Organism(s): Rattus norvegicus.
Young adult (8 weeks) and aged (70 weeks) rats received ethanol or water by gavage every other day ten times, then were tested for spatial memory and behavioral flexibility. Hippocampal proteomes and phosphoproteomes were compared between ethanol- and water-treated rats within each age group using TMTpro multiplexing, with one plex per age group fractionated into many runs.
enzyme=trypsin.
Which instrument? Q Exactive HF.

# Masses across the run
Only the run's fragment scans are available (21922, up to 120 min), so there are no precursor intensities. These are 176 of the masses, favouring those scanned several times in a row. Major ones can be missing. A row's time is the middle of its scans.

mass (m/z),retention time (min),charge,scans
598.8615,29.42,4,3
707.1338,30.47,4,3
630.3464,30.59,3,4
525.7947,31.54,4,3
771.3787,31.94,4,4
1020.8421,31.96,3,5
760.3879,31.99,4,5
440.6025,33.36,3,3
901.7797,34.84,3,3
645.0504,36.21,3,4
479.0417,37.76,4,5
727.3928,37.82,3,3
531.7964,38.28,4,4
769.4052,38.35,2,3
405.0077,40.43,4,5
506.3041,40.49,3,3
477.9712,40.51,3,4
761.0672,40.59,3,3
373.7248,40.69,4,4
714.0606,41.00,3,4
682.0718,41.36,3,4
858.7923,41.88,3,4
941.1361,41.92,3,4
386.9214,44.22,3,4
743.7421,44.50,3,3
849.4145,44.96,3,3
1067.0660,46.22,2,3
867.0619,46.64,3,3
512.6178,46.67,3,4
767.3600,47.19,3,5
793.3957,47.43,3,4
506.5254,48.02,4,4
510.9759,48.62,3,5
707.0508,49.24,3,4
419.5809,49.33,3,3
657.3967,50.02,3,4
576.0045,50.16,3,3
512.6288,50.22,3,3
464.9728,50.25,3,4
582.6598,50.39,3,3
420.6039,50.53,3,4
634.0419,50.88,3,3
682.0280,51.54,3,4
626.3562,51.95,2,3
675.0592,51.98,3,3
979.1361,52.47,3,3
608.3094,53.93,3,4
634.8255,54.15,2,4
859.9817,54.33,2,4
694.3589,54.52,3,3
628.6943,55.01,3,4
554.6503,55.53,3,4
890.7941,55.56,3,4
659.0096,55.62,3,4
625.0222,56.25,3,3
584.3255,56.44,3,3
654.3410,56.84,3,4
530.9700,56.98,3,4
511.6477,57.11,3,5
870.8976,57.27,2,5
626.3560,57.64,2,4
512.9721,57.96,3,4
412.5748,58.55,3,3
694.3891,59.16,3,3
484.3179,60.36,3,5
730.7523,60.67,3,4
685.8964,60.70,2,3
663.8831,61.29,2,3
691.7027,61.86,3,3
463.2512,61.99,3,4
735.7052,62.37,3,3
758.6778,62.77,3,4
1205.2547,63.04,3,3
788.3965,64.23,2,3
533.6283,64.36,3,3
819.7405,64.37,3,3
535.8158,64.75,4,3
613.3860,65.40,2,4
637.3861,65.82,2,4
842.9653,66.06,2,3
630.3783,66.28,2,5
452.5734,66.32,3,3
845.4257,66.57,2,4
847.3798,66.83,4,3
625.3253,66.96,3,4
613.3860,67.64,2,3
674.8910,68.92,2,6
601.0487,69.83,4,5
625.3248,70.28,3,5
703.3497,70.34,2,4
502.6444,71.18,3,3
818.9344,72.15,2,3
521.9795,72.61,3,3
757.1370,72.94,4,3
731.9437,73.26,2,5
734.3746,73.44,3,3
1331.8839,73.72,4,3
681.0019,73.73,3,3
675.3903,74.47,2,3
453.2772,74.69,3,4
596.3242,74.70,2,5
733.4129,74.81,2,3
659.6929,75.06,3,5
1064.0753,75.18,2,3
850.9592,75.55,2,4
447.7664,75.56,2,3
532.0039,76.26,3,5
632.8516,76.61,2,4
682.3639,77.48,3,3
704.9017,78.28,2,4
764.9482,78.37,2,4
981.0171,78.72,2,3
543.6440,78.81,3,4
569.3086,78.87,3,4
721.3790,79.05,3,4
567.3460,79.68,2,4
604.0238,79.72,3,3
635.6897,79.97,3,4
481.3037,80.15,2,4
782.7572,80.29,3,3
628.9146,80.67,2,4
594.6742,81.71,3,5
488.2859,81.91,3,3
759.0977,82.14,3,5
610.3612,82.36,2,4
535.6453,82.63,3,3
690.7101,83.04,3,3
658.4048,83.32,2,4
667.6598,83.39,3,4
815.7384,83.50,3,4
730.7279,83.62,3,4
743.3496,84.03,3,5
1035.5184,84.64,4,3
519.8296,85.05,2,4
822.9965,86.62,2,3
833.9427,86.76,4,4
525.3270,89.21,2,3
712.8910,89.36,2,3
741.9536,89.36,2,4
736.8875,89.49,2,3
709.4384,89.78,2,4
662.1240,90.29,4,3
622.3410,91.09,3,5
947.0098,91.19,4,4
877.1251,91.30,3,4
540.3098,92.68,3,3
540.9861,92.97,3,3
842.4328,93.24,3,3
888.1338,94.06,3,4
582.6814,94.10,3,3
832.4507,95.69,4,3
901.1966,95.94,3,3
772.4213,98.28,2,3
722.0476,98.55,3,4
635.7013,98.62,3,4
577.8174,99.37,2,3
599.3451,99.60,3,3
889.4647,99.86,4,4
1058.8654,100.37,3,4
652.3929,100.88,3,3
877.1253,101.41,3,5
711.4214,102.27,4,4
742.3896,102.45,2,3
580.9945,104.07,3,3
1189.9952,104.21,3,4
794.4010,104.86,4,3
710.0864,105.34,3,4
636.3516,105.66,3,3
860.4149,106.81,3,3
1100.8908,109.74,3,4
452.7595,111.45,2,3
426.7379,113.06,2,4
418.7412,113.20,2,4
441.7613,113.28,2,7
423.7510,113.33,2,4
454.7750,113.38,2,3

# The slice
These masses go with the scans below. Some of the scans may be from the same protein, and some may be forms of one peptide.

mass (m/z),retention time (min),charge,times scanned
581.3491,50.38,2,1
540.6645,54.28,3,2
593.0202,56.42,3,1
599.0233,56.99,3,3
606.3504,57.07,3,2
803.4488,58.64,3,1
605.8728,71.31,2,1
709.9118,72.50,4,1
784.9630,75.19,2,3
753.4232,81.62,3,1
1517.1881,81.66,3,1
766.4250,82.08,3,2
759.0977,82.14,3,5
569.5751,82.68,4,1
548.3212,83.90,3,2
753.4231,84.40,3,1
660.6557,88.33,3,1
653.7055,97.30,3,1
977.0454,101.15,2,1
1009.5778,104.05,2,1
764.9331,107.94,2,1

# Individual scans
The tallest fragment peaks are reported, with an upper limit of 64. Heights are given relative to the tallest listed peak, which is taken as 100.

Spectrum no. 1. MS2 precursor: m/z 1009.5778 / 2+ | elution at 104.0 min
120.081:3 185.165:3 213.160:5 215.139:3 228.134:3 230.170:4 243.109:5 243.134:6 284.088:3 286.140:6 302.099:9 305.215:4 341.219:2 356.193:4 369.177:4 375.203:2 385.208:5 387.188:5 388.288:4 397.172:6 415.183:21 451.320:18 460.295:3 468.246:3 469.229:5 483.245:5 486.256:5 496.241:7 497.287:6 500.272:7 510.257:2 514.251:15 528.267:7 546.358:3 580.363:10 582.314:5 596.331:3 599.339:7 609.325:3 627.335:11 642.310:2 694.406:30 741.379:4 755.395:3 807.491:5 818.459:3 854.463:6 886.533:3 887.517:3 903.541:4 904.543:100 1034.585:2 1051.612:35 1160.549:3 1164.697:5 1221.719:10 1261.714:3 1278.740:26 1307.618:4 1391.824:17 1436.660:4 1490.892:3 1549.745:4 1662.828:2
Top candidate: IEGDLVLGGLFPINEK(tmtpro)
How sure: confident, 99%
Other contenders: none close
Assigned peaks: 120.081 is Imm-F, 185.165 is internal LV-CO, 213.160 is internal LV, 215.139 is a2, 228.134 is internal IN, 243.134 is b2, 284.088 is internal EGD-H2O, 286.140 is internal GDL, 302.099 is internal EGD, 305.215 is whole tag, 341.219 is internal LGGL, 375.203 is internal GGLF, 385.208 is internal GDLV, 387.188 is a4, 397.172 is b4-H2O, 415.183 is b4, 451.320 is y1, 500.272 is a5, 510.257 is b5-H2O, 528.267 is b5, 580.363 is y2, 599.339 is a6, 609.325 is b6-H2O, 627.335 is b6, 694.406 is y3, 807.491 is y4, 854.463 is b9, 886.533 is y5-H2O, 887.517 is y5-NH3, 904.543 is y5, 1034.585 is y6-NH3, 1051.612 is y6, 1164.697 is y7, 1221.719 is y8, 1261.714 is y9-NH3, 1278.740 is y9, 1391.824 is y10, 1490.892 is y11

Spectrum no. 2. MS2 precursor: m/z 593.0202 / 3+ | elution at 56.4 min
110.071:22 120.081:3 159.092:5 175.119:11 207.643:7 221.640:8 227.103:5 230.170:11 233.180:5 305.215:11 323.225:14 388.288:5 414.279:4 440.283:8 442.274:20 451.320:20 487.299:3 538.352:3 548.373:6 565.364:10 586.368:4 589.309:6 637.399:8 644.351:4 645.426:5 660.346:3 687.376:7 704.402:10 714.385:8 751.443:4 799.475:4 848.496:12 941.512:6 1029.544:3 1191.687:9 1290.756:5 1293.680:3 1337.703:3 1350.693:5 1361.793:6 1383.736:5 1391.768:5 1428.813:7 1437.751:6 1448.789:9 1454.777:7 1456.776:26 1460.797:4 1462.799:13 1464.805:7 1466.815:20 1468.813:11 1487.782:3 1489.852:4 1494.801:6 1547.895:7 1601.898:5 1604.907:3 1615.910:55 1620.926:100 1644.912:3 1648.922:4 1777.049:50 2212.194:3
Top candidate: (tmtpro)-LK(tmtpro)D(-h2o)DEVAQLR
How sure: unlikely, 15%
Other contenders: (tmtpro)-LK(tmtpro)DD(-h2o)EVAQLR, unlikely, 15%; (tmtpro)-LK(tmtpro)DDE(-h2o)VAQLR, unlikely, 10%
Assigned peaks (first sequence): 175.119 is y1, 305.215 is whole tag, 487.299 is y4, 586.368 is y5, 1191.687 is b5, 1290.756 is b6, 1361.793 is b7, 1489.852 is b8, 1777.049 is p

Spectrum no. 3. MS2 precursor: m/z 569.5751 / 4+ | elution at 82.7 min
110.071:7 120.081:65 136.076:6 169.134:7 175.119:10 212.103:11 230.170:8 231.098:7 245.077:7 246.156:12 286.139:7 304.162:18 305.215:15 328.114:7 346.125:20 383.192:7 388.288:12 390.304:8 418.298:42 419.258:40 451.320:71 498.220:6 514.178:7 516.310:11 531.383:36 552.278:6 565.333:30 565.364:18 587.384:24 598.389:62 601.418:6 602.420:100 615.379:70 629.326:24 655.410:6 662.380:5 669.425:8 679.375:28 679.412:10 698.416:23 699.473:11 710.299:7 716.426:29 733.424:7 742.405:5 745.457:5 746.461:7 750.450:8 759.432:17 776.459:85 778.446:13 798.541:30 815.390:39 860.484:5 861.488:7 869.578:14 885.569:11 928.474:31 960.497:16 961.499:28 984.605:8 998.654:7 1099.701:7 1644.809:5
Top candidate: (tmtpro)-LIAPVADDETAVPNNK(tmtpro)
How sure: confident, 99%
Other contenders: none close
Assigned peaks: 286.139 is internal VAD, 305.215 is whole tag, 328.114 is internal DET-H2O, 346.125 is internal DET, 383.192 is internal PVAD, 390.304 is a1, 418.298 is b1, 451.320 is y1, 498.220 is internal PVADD, 531.383 is b2, 565.364 is y2, 602.420 is b3, 662.380 is y3-NH3, 679.412 is y3, 699.473 is b4, 759.432 is y4-NH3, 776.459 is y4, 798.541 is b5, 869.578 is b6, 984.605 is b7

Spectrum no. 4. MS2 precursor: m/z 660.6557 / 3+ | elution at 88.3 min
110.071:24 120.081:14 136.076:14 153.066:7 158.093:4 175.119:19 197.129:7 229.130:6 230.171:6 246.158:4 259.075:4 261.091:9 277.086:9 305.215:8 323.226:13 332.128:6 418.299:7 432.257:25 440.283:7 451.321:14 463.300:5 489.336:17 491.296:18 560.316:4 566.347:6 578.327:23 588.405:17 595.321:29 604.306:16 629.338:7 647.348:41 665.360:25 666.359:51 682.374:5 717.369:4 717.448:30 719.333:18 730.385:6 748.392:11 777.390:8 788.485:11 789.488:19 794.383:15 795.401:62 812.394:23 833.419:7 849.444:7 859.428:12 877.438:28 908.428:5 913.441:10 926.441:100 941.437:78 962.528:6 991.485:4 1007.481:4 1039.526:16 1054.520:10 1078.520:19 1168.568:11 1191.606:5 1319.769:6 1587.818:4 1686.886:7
Top candidate: (tmtpro)-WSSM(ox)EIMEAYSVAR
How sure: confident, 99%
Other contenders: none close
Assigned peaks: 136.076 is Imm-Y, 158.093 is y1-NH3, 175.119 is y1, 229.130 is y2-NH3, 246.158 is y2, 259.075 is internal M(ox)E-H2O, 261.091 is internal ME, 277.086 is internal M(ox)E, 305.215 is whole tag, 332.128 is internal MEA, 432.257 is y4, 463.300 is a1, 491.296 is b1, 560.316 is b2-H2O, 578.327 is b2, 595.321 is y5, 647.348 is b3-H2O, 665.360 is b3, 666.359 is y6, 748.392 is b4-CH4SO, 777.390 is y7-H2O, 794.383 is b4-H2O, 795.401 is y7, 812.394 is b4, 877.438 is b5-CH4SO, 908.428 is y8-H2O, 913.441 is a5, 926.441 is y8, 941.437 is b5, 1039.526 is y9, 1054.520 is b6, 1168.568 is y10

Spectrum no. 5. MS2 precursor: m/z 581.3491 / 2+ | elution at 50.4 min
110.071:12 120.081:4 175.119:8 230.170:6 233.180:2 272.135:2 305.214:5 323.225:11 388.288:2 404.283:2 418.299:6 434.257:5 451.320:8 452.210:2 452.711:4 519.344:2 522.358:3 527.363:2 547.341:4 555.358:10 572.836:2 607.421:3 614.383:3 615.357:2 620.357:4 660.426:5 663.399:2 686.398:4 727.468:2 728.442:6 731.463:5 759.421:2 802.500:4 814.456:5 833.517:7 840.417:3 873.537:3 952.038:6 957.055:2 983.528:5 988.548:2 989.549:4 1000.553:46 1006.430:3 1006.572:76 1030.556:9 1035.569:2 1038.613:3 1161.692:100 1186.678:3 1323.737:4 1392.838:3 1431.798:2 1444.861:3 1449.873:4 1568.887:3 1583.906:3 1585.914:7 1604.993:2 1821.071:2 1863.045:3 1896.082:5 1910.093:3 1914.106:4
Top candidate: (tmtpro)-ELIAAANR
How sure: probable, 90%
Other contenders: none close
Assigned peaks: 175.119 is y1, 272.135 is y2-NH3, 305.214 is whole tag, 434.257 is b1, 519.344 is a2, 547.341 is b2, 572.836 is p-NH3^2+, 615.357 is y6, 660.426 is b3, 728.442 is y7, 731.463 is b4, 802.500 is b5, 873.537 is b6, 1161.692 is p

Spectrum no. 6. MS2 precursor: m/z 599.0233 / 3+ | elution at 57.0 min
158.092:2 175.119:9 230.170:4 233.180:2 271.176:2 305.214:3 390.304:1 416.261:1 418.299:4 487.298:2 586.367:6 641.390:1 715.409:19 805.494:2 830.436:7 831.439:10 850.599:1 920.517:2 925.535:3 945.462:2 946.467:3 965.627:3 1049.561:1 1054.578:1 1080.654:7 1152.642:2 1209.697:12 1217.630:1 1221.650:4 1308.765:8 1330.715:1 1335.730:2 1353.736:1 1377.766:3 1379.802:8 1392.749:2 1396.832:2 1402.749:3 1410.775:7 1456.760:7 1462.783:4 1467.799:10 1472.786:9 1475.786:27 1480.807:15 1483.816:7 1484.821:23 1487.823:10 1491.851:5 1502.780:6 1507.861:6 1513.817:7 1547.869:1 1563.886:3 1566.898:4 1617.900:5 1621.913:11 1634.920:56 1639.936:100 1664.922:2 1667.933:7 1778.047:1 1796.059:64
Top candidate: (tmtpro)-LK(tmtpro)DDEVAQLR
How sure: confident, 99%
Other contenders: none close
Assigned peaks: 158.092 is y1-NH3, 175.119 is y1, 271.176 is y2-NH3, 305.214 is whole tag, 390.304 is a1, 416.261 is y3, 418.299 is b1, 487.298 is y4, 586.367 is y5, 715.409 is y6, 830.436 is y7, 850.599 is b2, 945.462 is y8, 965.627 is b3, 1080.654 is b4, 1209.697 is b5, 1308.765 is b6, 1377.766 is y9, 1379.802 is b7, 1507.861 is b8

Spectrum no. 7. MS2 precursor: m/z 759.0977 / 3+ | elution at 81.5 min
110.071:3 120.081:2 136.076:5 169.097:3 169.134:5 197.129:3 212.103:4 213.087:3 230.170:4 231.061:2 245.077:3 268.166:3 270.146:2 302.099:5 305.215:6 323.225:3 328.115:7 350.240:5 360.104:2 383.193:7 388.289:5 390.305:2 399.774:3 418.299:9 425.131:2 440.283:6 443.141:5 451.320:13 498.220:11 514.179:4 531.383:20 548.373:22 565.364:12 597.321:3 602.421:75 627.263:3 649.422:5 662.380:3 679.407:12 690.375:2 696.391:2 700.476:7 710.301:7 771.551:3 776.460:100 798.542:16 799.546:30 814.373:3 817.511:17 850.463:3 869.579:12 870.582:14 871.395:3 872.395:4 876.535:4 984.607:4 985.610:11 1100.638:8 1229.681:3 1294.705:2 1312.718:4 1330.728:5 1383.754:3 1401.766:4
The same neutral mass as scan 3, at another charge. Shared peaks include that scan's b3, b5, b6, b7, y1, y2, y3 and y4.
Top candidate: (tmtpro)-LIAPVADDETAVPNNK(tmtpro)
How sure: confident, 99%
Other contenders: none close
Assigned peaks: 169.097 is internal AP, 169.134 is internal PV-CO, 197.129 is internal PV, 212.103 is internal PN, 231.061 is internal DD, 245.077 is internal DE, 268.166 is internal APV, 302.099 is internal ADD, 305.215 is whole tag, 360.104 is internal DDE, 383.193 is internal PVAD, 390.305 is a1, 418.299 is b1, 451.320 is y1, 498.220 is internal PVADD, 531.383 is b2, 565.364 is y2, 602.421 is b3, 627.263 is internal PVADDE, 662.380 is y3-NH3, 679.407 is y3, 776.460 is y4, 798.542 is b5, 869.579 is b6, 984.607 is b7

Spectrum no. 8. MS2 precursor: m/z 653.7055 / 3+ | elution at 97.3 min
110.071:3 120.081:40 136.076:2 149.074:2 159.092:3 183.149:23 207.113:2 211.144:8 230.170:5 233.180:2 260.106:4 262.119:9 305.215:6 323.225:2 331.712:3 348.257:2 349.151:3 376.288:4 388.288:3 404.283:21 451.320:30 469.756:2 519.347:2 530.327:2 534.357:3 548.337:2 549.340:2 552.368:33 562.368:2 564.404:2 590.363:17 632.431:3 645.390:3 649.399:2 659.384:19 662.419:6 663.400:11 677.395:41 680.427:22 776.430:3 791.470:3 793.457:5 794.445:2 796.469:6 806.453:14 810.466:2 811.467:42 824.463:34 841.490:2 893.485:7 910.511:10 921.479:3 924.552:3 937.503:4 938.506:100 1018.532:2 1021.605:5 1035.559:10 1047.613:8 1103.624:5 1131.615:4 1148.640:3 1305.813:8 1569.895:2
Top candidate: (tmtpro)-VWSFNPIMQTK(tmtpro)
How sure: confident, 99%
Other contenders: none close
Assigned peaks: 120.081 is Imm-F, 159.092 is Imm-W, 183.149 is internal PI-CO, 211.144 is internal PI, 260.106 is internal MQ, 262.119 is internal FN, 305.215 is whole tag, 331.712 is y3-H2O^2+, 349.151 is internal SFN, 376.288 is a1, 404.283 is b1, 451.320 is y1, 534.357 is y2-H2O, 552.368 is y2, 562.368 is a2, 590.363 is b2, 649.399 is a3, 659.384 is b3-H2O, 662.419 is y3-H2O, 663.400 is y3-NH3, 677.395 is b3, 680.427 is y3, 793.457 is y4-H2O, 794.445 is y4-NH3, 796.469 is a4, 806.453 is b4-H2O, 811.467 is y4, 824.463 is b4, 910.511 is a5, 921.479 is b5-NH3, 924.552 is y5, 938.506 is b5, 1018.532 is b6-NH3, 1021.605 is y6, 1035.559 is b6, 1131.615 is b7-NH3, 1148.640 is b7

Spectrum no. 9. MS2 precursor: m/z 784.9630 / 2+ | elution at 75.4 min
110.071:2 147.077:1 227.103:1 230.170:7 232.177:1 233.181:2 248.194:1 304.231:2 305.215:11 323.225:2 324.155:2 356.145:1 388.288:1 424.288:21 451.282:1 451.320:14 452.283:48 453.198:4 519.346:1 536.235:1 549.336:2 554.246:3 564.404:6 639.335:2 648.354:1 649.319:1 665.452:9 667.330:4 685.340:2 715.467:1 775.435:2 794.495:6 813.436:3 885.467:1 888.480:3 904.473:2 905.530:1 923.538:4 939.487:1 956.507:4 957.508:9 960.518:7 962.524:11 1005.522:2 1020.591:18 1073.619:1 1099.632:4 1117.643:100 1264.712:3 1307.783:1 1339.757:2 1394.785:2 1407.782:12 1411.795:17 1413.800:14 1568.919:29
Top candidate: (tmtpro)-FPPEETLK(tmtpro)
How sure: confident, 99%
Other contenders: none close
Assigned peaks: 227.103 is internal PE, 305.215 is whole tag, 324.155 is internal PPE, 356.145 is internal PEE, 424.288 is a1, 451.320 is y1, 452.283 is b1, 453.198 is internal PPEE, 549.336 is b2, 554.246 is internal PPEET, 564.404 is y2, 665.452 is y3, 667.330 is internal PPEETL, 775.435 is b4, 794.495 is y4, 904.473 is b5, 905.530 is y5-H2O, 923.538 is y5, 1005.522 is b6, 1020.591 is y6, 1099.632 is y7-H2O, 1117.643 is y7, 1568.919 is p

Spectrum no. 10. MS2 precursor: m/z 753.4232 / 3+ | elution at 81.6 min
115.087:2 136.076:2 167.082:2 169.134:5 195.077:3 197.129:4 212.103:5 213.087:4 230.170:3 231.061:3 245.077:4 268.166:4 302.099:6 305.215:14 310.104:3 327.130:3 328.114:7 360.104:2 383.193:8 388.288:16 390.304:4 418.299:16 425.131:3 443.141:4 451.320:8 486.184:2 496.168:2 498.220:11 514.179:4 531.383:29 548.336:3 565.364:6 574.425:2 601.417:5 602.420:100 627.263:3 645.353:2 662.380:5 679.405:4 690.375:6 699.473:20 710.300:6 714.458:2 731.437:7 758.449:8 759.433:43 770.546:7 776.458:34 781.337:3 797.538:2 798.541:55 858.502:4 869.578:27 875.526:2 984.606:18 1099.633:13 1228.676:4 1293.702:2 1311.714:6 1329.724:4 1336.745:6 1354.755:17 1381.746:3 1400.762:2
Top candidate: no peptide assigned

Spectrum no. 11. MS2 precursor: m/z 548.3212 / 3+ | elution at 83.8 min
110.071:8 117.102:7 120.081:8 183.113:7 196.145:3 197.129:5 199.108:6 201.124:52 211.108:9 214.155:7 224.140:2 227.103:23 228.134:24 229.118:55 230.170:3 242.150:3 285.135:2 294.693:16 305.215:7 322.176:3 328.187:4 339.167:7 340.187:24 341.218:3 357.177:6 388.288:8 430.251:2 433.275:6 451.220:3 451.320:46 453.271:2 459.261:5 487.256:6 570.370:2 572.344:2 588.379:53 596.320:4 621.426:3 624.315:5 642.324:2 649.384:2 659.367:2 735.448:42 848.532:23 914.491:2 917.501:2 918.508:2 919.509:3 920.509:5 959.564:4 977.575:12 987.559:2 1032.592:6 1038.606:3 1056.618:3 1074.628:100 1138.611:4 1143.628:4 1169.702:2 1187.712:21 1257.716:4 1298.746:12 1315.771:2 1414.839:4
Top candidate: VEVQLPELFHK(tmtpro)
How sure: confident, 99%
Other contenders: none close
Assigned peaks: 110.071 is Imm-H, 120.081 is Imm-F, 199.108 is internal PE-CO, 201.124 is a2, 211.108 is b2-H2O, 214.155 is internal QL-CO, 227.103 is internal PE, 228.134 is internal VQ, 229.118 is b2, 242.150 is internal QL, 285.135 is internal FH, 294.693 is y2^2+, 305.215 is whole tag, 322.176 is internal LPE-H2O, 328.187 is b3, 339.167 is internal EVQ-H2O, 340.187 is internal LPE, 341.218 is internal VQL, 357.177 is internal EVQ, 451.320 is y1, 453.271 is internal LPEL, 487.256 is internal PELF, 570.370 is y2-H2O, 588.379 is y2, 624.315 is internal PELFH, 649.384 is y8-H2O^2+, 735.448 is y3, 848.532 is y4, 959.564 is y5-H2O, 977.575 is y5, 1056.618 is y6-H2O, 1074.628 is y6, 1169.702 is y7-H2O, 1187.712 is y7, 1298.746 is y8-NH3, 1315.771 is y8, 1414.839 is y9

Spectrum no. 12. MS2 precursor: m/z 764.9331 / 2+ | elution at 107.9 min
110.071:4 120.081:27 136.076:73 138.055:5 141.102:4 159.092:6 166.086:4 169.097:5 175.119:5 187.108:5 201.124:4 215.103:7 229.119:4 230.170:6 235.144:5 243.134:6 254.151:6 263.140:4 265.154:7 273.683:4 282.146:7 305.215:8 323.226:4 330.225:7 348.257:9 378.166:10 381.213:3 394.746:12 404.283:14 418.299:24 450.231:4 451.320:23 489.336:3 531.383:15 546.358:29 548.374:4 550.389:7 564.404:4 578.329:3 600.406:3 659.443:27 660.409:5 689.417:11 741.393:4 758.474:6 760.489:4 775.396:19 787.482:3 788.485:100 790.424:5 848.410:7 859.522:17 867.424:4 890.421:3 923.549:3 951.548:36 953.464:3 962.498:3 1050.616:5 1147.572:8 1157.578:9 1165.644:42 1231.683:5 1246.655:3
Top candidate: (tmtpro)-LQLEYVDVVF
How sure: confident, 99%
Other contenders: none close
Assigned peaks: 120.081 is Imm-F, 136.076 is Imm-Y, 166.086 is y1, 187.108 is internal VD-CO, 215.103 is internal VD, 235.144 is internal YV-CO, 243.134 is internal LE, 263.140 is internal YV, 265.154 is y2, 305.215 is whole tag, 378.166 is internal YVD, 418.299 is b1, 546.358 is b2, 659.443 is b3, 760.489 is a4, 788.485 is b4, 923.549 is a5, 951.548 is b5, 1050.616 is b6, 1165.644 is b7

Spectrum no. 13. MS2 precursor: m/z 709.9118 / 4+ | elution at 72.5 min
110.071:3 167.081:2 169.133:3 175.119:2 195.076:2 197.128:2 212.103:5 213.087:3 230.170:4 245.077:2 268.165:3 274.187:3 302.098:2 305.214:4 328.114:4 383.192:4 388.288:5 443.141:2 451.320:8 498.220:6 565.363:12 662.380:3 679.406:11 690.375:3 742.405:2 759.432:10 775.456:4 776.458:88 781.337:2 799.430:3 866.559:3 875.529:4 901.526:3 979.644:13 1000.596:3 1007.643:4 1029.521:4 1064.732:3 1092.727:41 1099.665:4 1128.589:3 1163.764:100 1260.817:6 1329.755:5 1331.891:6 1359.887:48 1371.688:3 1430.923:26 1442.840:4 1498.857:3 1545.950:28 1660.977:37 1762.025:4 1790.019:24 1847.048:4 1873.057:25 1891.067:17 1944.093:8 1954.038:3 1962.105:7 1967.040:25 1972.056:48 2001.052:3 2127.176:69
Compared with scan 3, the neutral mass is about 561.35 Da heavier. Shared peaks include scan 3's y1, y2, y3 and y4. Moved by the same mass: scan 3's b1 to 979.644 (b3 here), b2 to 1092.727 (b4 here), b3 to 1163.764 (b5 here), b4 to 1260.817 (b6 here), b5 to 1359.887 (b7 here).
Top candidate: (tmtpro)-EK(tmtpro)LIAPVADDETAVPNNK(tmtpro)
How sure: confident, 99%
Other contenders: none close
Assigned peaks: 169.133 is internal PV-CO, 197.128 is internal PV, 212.103 is internal PN, 245.077 is internal DE, 268.165 is internal APV, 302.098 is internal ADD, 305.214 is whole tag, 383.192 is internal PVAD, 451.320 is y1, 498.220 is internal PVADD, 565.363 is y2, 662.380 is y3-NH3, 679.406 is y3, 759.432 is y4-NH3, 776.458 is y4, 866.559 is b2, 875.529 is y5, 979.644 is b3, 1064.732 is a4, 1092.727 is b4, 1163.764 is b5, 1260.817 is b6, 1331.891 is a7, 1359.887 is b7, 1430.923 is b8, 1545.950 is b9, 1660.977 is b10, 1762.025 is a11, 1790.019 is b11, 1873.057 is b12-H2O, 1891.067 is b12, 1944.093 is b13-H2O, 1954.038 is y16-NH3, 1962.105 is b13

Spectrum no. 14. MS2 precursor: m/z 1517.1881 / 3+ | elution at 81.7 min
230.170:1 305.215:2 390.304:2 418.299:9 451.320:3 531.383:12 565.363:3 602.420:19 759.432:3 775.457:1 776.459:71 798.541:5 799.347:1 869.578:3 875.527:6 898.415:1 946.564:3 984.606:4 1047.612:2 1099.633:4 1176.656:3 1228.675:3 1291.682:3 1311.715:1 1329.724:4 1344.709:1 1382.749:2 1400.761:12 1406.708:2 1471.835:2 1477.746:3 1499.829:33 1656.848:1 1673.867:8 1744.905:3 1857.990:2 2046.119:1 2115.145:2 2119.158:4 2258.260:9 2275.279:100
Compared with scan 3, this peptide measures about 2274.27 Da heavier. The peaks in common include scan 3's b1, b2, b3, b5, b6, b7 and y1.
Top candidate: (tmtpro)-LIAPVADDETAVPNNK(tmtpro)ITVVGVGQVGM(ox)AC(cam)AISILGK(tmtpro)
How sure: probable, 90%
Other contenders: none close
Assigned peaks: 305.215 is whole tag, 390.304 is a1, 418.299 is b1, 451.320 is y1, 531.383 is b2, 602.420 is b3, 798.541 is b5, 869.578 is b6, 984.606 is b7, 1099.633 is b8, 1228.675 is b9, 1311.715 is b10-H2O, 1329.724 is b10, 1382.749 is b11-H2O, 1400.761 is b11, 1471.835 is a12, 1499.829 is b12, 2275.279 is y20-H2O

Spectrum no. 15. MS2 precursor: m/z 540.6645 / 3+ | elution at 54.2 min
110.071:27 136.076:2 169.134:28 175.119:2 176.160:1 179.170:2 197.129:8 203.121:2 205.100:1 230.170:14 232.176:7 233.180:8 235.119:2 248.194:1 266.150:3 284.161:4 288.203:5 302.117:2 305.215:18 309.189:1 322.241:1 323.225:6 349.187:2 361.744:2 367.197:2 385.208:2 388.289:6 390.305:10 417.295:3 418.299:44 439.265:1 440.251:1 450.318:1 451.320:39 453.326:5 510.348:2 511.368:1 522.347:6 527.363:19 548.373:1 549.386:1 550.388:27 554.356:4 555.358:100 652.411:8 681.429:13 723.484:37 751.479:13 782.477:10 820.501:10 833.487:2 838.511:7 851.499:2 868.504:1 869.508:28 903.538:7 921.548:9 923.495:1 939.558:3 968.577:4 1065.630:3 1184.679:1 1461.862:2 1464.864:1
Top candidate: (tmtpro)-IHPVSTMVK(tmtpro)
How sure: confident, 99%
Other contenders: none close
Assigned peaks: 110.071 is Imm-H, 169.134 is internal PV-CO, 197.129 is internal PV, 235.119 is internal HP, 266.150 is internal PVS-H2O, 284.161 is internal PVS, 305.215 is whole tag, 385.208 is internal PVST, 390.305 is a1, 418.299 is b1, 451.320 is y1, 527.363 is a2, 550.388 is y2, 555.358 is b2, 652.411 is b3, 681.429 is y3, 723.484 is a4, 751.479 is b4, 782.477 is y4, 820.501 is b5-H2O, 838.511 is b5, 851.499 is y5-H2O, 869.508 is y5, 921.548 is b6-H2O, 939.558 is b6, 968.577 is y6, 1065.630 is y7, 1184.679 is y8-H2O

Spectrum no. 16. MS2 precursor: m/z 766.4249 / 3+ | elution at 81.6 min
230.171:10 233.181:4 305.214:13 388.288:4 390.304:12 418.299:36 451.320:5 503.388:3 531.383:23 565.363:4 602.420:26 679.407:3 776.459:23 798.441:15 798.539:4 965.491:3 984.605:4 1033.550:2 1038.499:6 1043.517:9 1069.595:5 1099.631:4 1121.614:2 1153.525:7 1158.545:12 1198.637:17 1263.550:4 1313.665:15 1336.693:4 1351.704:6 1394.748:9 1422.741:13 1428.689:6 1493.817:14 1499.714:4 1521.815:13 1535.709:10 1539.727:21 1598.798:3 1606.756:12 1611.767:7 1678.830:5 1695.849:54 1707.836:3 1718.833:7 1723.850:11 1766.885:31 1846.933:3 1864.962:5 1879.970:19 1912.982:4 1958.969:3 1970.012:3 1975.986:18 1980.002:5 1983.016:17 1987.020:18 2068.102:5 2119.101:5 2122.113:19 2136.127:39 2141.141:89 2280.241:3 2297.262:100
Top candidate: not identified

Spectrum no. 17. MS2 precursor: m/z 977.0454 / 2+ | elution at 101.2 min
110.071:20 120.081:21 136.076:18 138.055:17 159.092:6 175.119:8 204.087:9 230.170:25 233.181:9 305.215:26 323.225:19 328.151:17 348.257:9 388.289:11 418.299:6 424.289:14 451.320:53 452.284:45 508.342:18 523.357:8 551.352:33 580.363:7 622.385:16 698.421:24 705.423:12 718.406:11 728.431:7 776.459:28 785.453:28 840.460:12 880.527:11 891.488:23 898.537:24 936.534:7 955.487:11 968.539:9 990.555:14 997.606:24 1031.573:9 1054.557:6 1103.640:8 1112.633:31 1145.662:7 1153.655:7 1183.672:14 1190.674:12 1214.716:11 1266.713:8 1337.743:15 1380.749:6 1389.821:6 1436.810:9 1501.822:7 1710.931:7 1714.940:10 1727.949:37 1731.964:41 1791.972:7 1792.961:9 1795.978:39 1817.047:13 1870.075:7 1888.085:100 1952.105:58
Top candidate: none found

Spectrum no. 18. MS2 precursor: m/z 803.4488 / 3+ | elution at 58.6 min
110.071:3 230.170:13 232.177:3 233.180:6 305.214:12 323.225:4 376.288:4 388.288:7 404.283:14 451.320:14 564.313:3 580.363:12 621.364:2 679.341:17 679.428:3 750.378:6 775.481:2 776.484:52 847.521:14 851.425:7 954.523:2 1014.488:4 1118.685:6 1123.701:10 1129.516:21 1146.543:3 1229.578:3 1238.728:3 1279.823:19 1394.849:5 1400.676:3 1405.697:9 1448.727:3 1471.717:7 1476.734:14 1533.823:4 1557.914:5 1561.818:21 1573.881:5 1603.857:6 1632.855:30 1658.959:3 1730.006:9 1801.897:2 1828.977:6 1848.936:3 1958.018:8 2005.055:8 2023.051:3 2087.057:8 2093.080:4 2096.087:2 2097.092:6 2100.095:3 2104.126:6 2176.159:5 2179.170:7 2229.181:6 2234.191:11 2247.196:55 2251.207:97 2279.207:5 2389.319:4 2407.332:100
Top candidate: (tmtpro)-VC(cam)DATYDK(tmtpro)APVEK(tmtpro)
How sure: confident, 99%
Other contenders: none close
Assigned peaks: 305.214 is whole tag, 376.288 is a1, 404.283 is b1, 451.320 is y1, 564.313 is b2, 580.363 is y2, 679.341 is b3, 679.428 is y3, 750.378 is b4, 776.484 is y4, 847.521 is y5, 851.425 is b5, 1014.488 is b6, 1129.516 is b7, 1279.823 is y6, 1394.849 is y7, 1533.823 is a8, 1557.914 is y8, 1561.818 is b8, 1632.855 is b9, 1658.959 is y9, 1730.006 is y10, 1828.977 is b11, 1958.018 is b12, 2005.055 is y12

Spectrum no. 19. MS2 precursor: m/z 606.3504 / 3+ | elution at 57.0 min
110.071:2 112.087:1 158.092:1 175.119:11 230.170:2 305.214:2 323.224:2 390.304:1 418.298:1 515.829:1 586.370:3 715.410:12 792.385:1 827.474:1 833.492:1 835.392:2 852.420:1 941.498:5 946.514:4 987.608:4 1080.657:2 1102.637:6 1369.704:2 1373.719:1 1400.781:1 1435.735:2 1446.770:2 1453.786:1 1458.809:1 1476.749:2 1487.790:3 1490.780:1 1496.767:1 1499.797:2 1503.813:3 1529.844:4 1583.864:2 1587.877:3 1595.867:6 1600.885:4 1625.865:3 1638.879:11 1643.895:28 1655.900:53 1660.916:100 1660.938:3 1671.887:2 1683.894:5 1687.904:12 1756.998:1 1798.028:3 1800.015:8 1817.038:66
Top candidate: (tmtpro)-LK(tmtpro)DDEVAQLR, carrying a sodium ion in place of a proton (+21.982 Da) at an undetermined site
How sure: possible, 40%
Other contenders: none close
Assigned peaks: 112.087 is Imm-R-NH3, 158.092 is y1-NH3, 175.119 is y1, 305.214 is whole tag, 390.304 is a1, 418.298 is b1, 586.370 is y5, 715.410 is y6, 835.392 is y7-NH3, 852.420 is y7, 1102.637 is b4, 1529.844 is b8, 1817.038 is p

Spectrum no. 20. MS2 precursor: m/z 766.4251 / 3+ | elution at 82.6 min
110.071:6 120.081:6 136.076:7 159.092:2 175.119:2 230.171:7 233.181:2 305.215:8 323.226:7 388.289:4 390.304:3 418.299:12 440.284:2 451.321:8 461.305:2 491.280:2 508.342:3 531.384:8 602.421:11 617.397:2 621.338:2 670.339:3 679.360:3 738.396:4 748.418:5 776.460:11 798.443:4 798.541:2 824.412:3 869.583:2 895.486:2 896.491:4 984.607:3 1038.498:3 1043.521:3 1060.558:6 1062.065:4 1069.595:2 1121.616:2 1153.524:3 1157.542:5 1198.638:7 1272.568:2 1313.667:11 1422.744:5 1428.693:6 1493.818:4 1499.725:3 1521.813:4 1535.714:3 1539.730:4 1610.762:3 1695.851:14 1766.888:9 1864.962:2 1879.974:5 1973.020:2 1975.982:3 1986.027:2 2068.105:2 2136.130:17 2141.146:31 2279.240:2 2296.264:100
Top candidate: unidentified

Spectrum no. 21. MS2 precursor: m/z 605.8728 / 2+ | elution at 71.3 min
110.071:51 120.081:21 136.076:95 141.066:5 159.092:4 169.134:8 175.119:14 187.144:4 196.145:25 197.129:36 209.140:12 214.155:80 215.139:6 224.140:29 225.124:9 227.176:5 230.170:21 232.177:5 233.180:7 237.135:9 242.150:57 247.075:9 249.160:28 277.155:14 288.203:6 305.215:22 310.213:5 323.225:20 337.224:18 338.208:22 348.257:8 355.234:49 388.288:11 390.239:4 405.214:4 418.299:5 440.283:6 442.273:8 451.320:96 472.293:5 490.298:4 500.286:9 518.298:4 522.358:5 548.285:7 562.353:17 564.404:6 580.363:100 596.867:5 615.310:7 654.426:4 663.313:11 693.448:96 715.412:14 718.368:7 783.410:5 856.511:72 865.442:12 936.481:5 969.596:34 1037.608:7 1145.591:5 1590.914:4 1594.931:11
Top candidate: QLLYLEK(tmtpro)
How sure: confident, 99%
Other contenders: none close
Assigned peaks: 136.076 is Imm-Y, 214.155 is a2, 224.140 is b2-H2O, 225.124 is b2-NH3, 227.176 is internal LL, 242.150 is b2, 249.160 is internal LY-CO, 277.155 is internal LY, 305.215 is whole tag, 337.224 is b3-H2O, 338.208 is b3-NH3, 355.234 is b3, 390.239 is internal LLY, 451.320 is y1, 500.286 is b4-H2O, 518.298 is b4, 562.353 is y2-H2O, 580.363 is y2, 596.867 is p-H2O^2+, 693.448 is y3, 856.511 is y4, 969.596 is y5

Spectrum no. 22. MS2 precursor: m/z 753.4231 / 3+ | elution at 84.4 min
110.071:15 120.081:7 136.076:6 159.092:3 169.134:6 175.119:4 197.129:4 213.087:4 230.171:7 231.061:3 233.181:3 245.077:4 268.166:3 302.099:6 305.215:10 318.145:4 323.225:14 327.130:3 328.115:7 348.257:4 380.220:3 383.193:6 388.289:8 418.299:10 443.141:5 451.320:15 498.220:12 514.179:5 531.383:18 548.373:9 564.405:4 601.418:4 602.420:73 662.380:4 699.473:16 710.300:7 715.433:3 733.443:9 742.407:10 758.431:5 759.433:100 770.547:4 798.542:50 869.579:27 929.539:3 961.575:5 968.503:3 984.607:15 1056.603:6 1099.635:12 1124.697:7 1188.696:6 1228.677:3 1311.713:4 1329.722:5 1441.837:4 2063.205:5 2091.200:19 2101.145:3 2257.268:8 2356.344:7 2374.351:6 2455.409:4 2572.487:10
Top candidate: (tmtpro)-LIAPVADDETAVPN(-nh3)NK(tmtpro)
How sure: unlikely, 35%
Other contenders: (tmtpro)-LIAPVADDETAVPNN(-nh3)K(tmtpro), unlikely, 35%
Assigned peaks (first sequence): 169.134 is internal PV-CO, 197.129 is internal PV, 231.061 is internal DD, 245.077 is internal DE, 268.166 is internal APV, 302.099 is internal ADD, 305.215 is whole tag, 380.220 is y4^2+, 383.193 is internal PVAD, 418.299 is b1, 451.320 is y1, 498.220 is internal PVADD, 531.383 is b2, 602.420 is b3, 662.380 is y3, 699.473 is b4, 742.407 is y4-NH3, 759.433 is y4, 770.547 is a5, 798.542 is b5, 869.579 is b6, 929.539 is y6, 984.607 is b7, 1099.635 is b8, 1228.677 is b9, 1311.713 is b10-H2O, 1329.722 is b10

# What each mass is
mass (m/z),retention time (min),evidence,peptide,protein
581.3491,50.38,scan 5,(tmtpro)-ELIAAANR,Grm3
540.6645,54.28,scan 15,(tmtpro)-IHPVSTMVK(tmtpro),Ldhb
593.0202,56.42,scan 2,(tmtpro)-LK(tmtpro)D(-h2o)DEVAQLR (only a guess),"Ldhb, if the peptide is right"
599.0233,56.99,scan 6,(tmtpro)-LK(tmtpro)DDEVAQLR,Ldhb
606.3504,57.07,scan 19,"(tmtpro)-LK(tmtpro)DDEVAQLR plus a sodium ion in place of a proton (+21.982 Da), site not determined (only a guess)","Ldhb, if the peptide is right"
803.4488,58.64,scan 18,(tmtpro)-VC(cam)DATYDK(tmtpro)APVEK(tmtpro),Ptp4a2
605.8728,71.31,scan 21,QLLYLEK(tmtpro),Ptp4a2 (or a close relative)
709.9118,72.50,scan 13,(tmtpro)-EK(tmtpro)LIAPVADDETAVPNNK(tmtpro),Ldhb
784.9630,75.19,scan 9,(tmtpro)-FPPEETLK(tmtpro),Cpe
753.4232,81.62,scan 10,not assigned,-
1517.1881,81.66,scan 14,(tmtpro)-LIAPVADDETAVPNNK(tmtpro)ITVVGVGQVGM(ox)AC(cam)AISILGK(tmtpro),Ldhb
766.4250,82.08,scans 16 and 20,not assigned,-
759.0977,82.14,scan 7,(tmtpro)-LIAPVADDETAVPNNK(tmtpro),Ldhb
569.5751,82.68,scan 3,(tmtpro)-LIAPVADDETAVPNNK(tmtpro),Ldhb
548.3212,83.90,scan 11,VEVQLPELFHK(tmtpro),Kcnab2
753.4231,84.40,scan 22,(tmtpro)-LIAPVADDETAVPN(-nh3)NK(tmtpro) (only a guess),"Ldhb, if the peptide is right"
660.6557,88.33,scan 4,(tmtpro)-WSSM(ox)EIMEAYSVAR,Kcnab2
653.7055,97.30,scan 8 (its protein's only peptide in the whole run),(tmtpro)-VWSFNPIMQTK(tmtpro),Wdr91 (rests on one peptide)
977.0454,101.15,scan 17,not assigned,-
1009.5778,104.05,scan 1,IEGDLVLGGLFPINEK(tmtpro),Grm3
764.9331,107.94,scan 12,(tmtpro)-LQLEYVDVVF,Kcnab2 (or a close relative)

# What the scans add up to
- Scans 1 and 5: 2 peptides of Metabotropic glutamate receptor 3 (Grm3, A0A8I6GM70). These scans cover residues 35-50 and 283-290 of its 903 residues.
- Scans 3, 6, 7, 13, 14 and 15: 5 peptides of L-lactate dehydrogenase B chain (Ldhb, P42123). These scans cover residues 6-43, 271-279 and 309-318 of its 334 residues. Scans 2, 19 and 22 may belong here too.
- Scans 4, 11 and 12: 3 peptides of Voltage-gated potassium channel subunit beta-2 (Kcnab2, P62483). These scans cover residues 147-156, 190-203 and 225-235 of its 367 residues. 1 of the peptides could also come from a close relative.
- Scans 18 and 21: 2 peptides of Protein tyrosine phosphatase type IVA 2 (Ptp4a2, Q6P9X4). These scans cover residues 45-57 and 142-148 of its 167 residues. 1 of the peptides could also come from a close relative.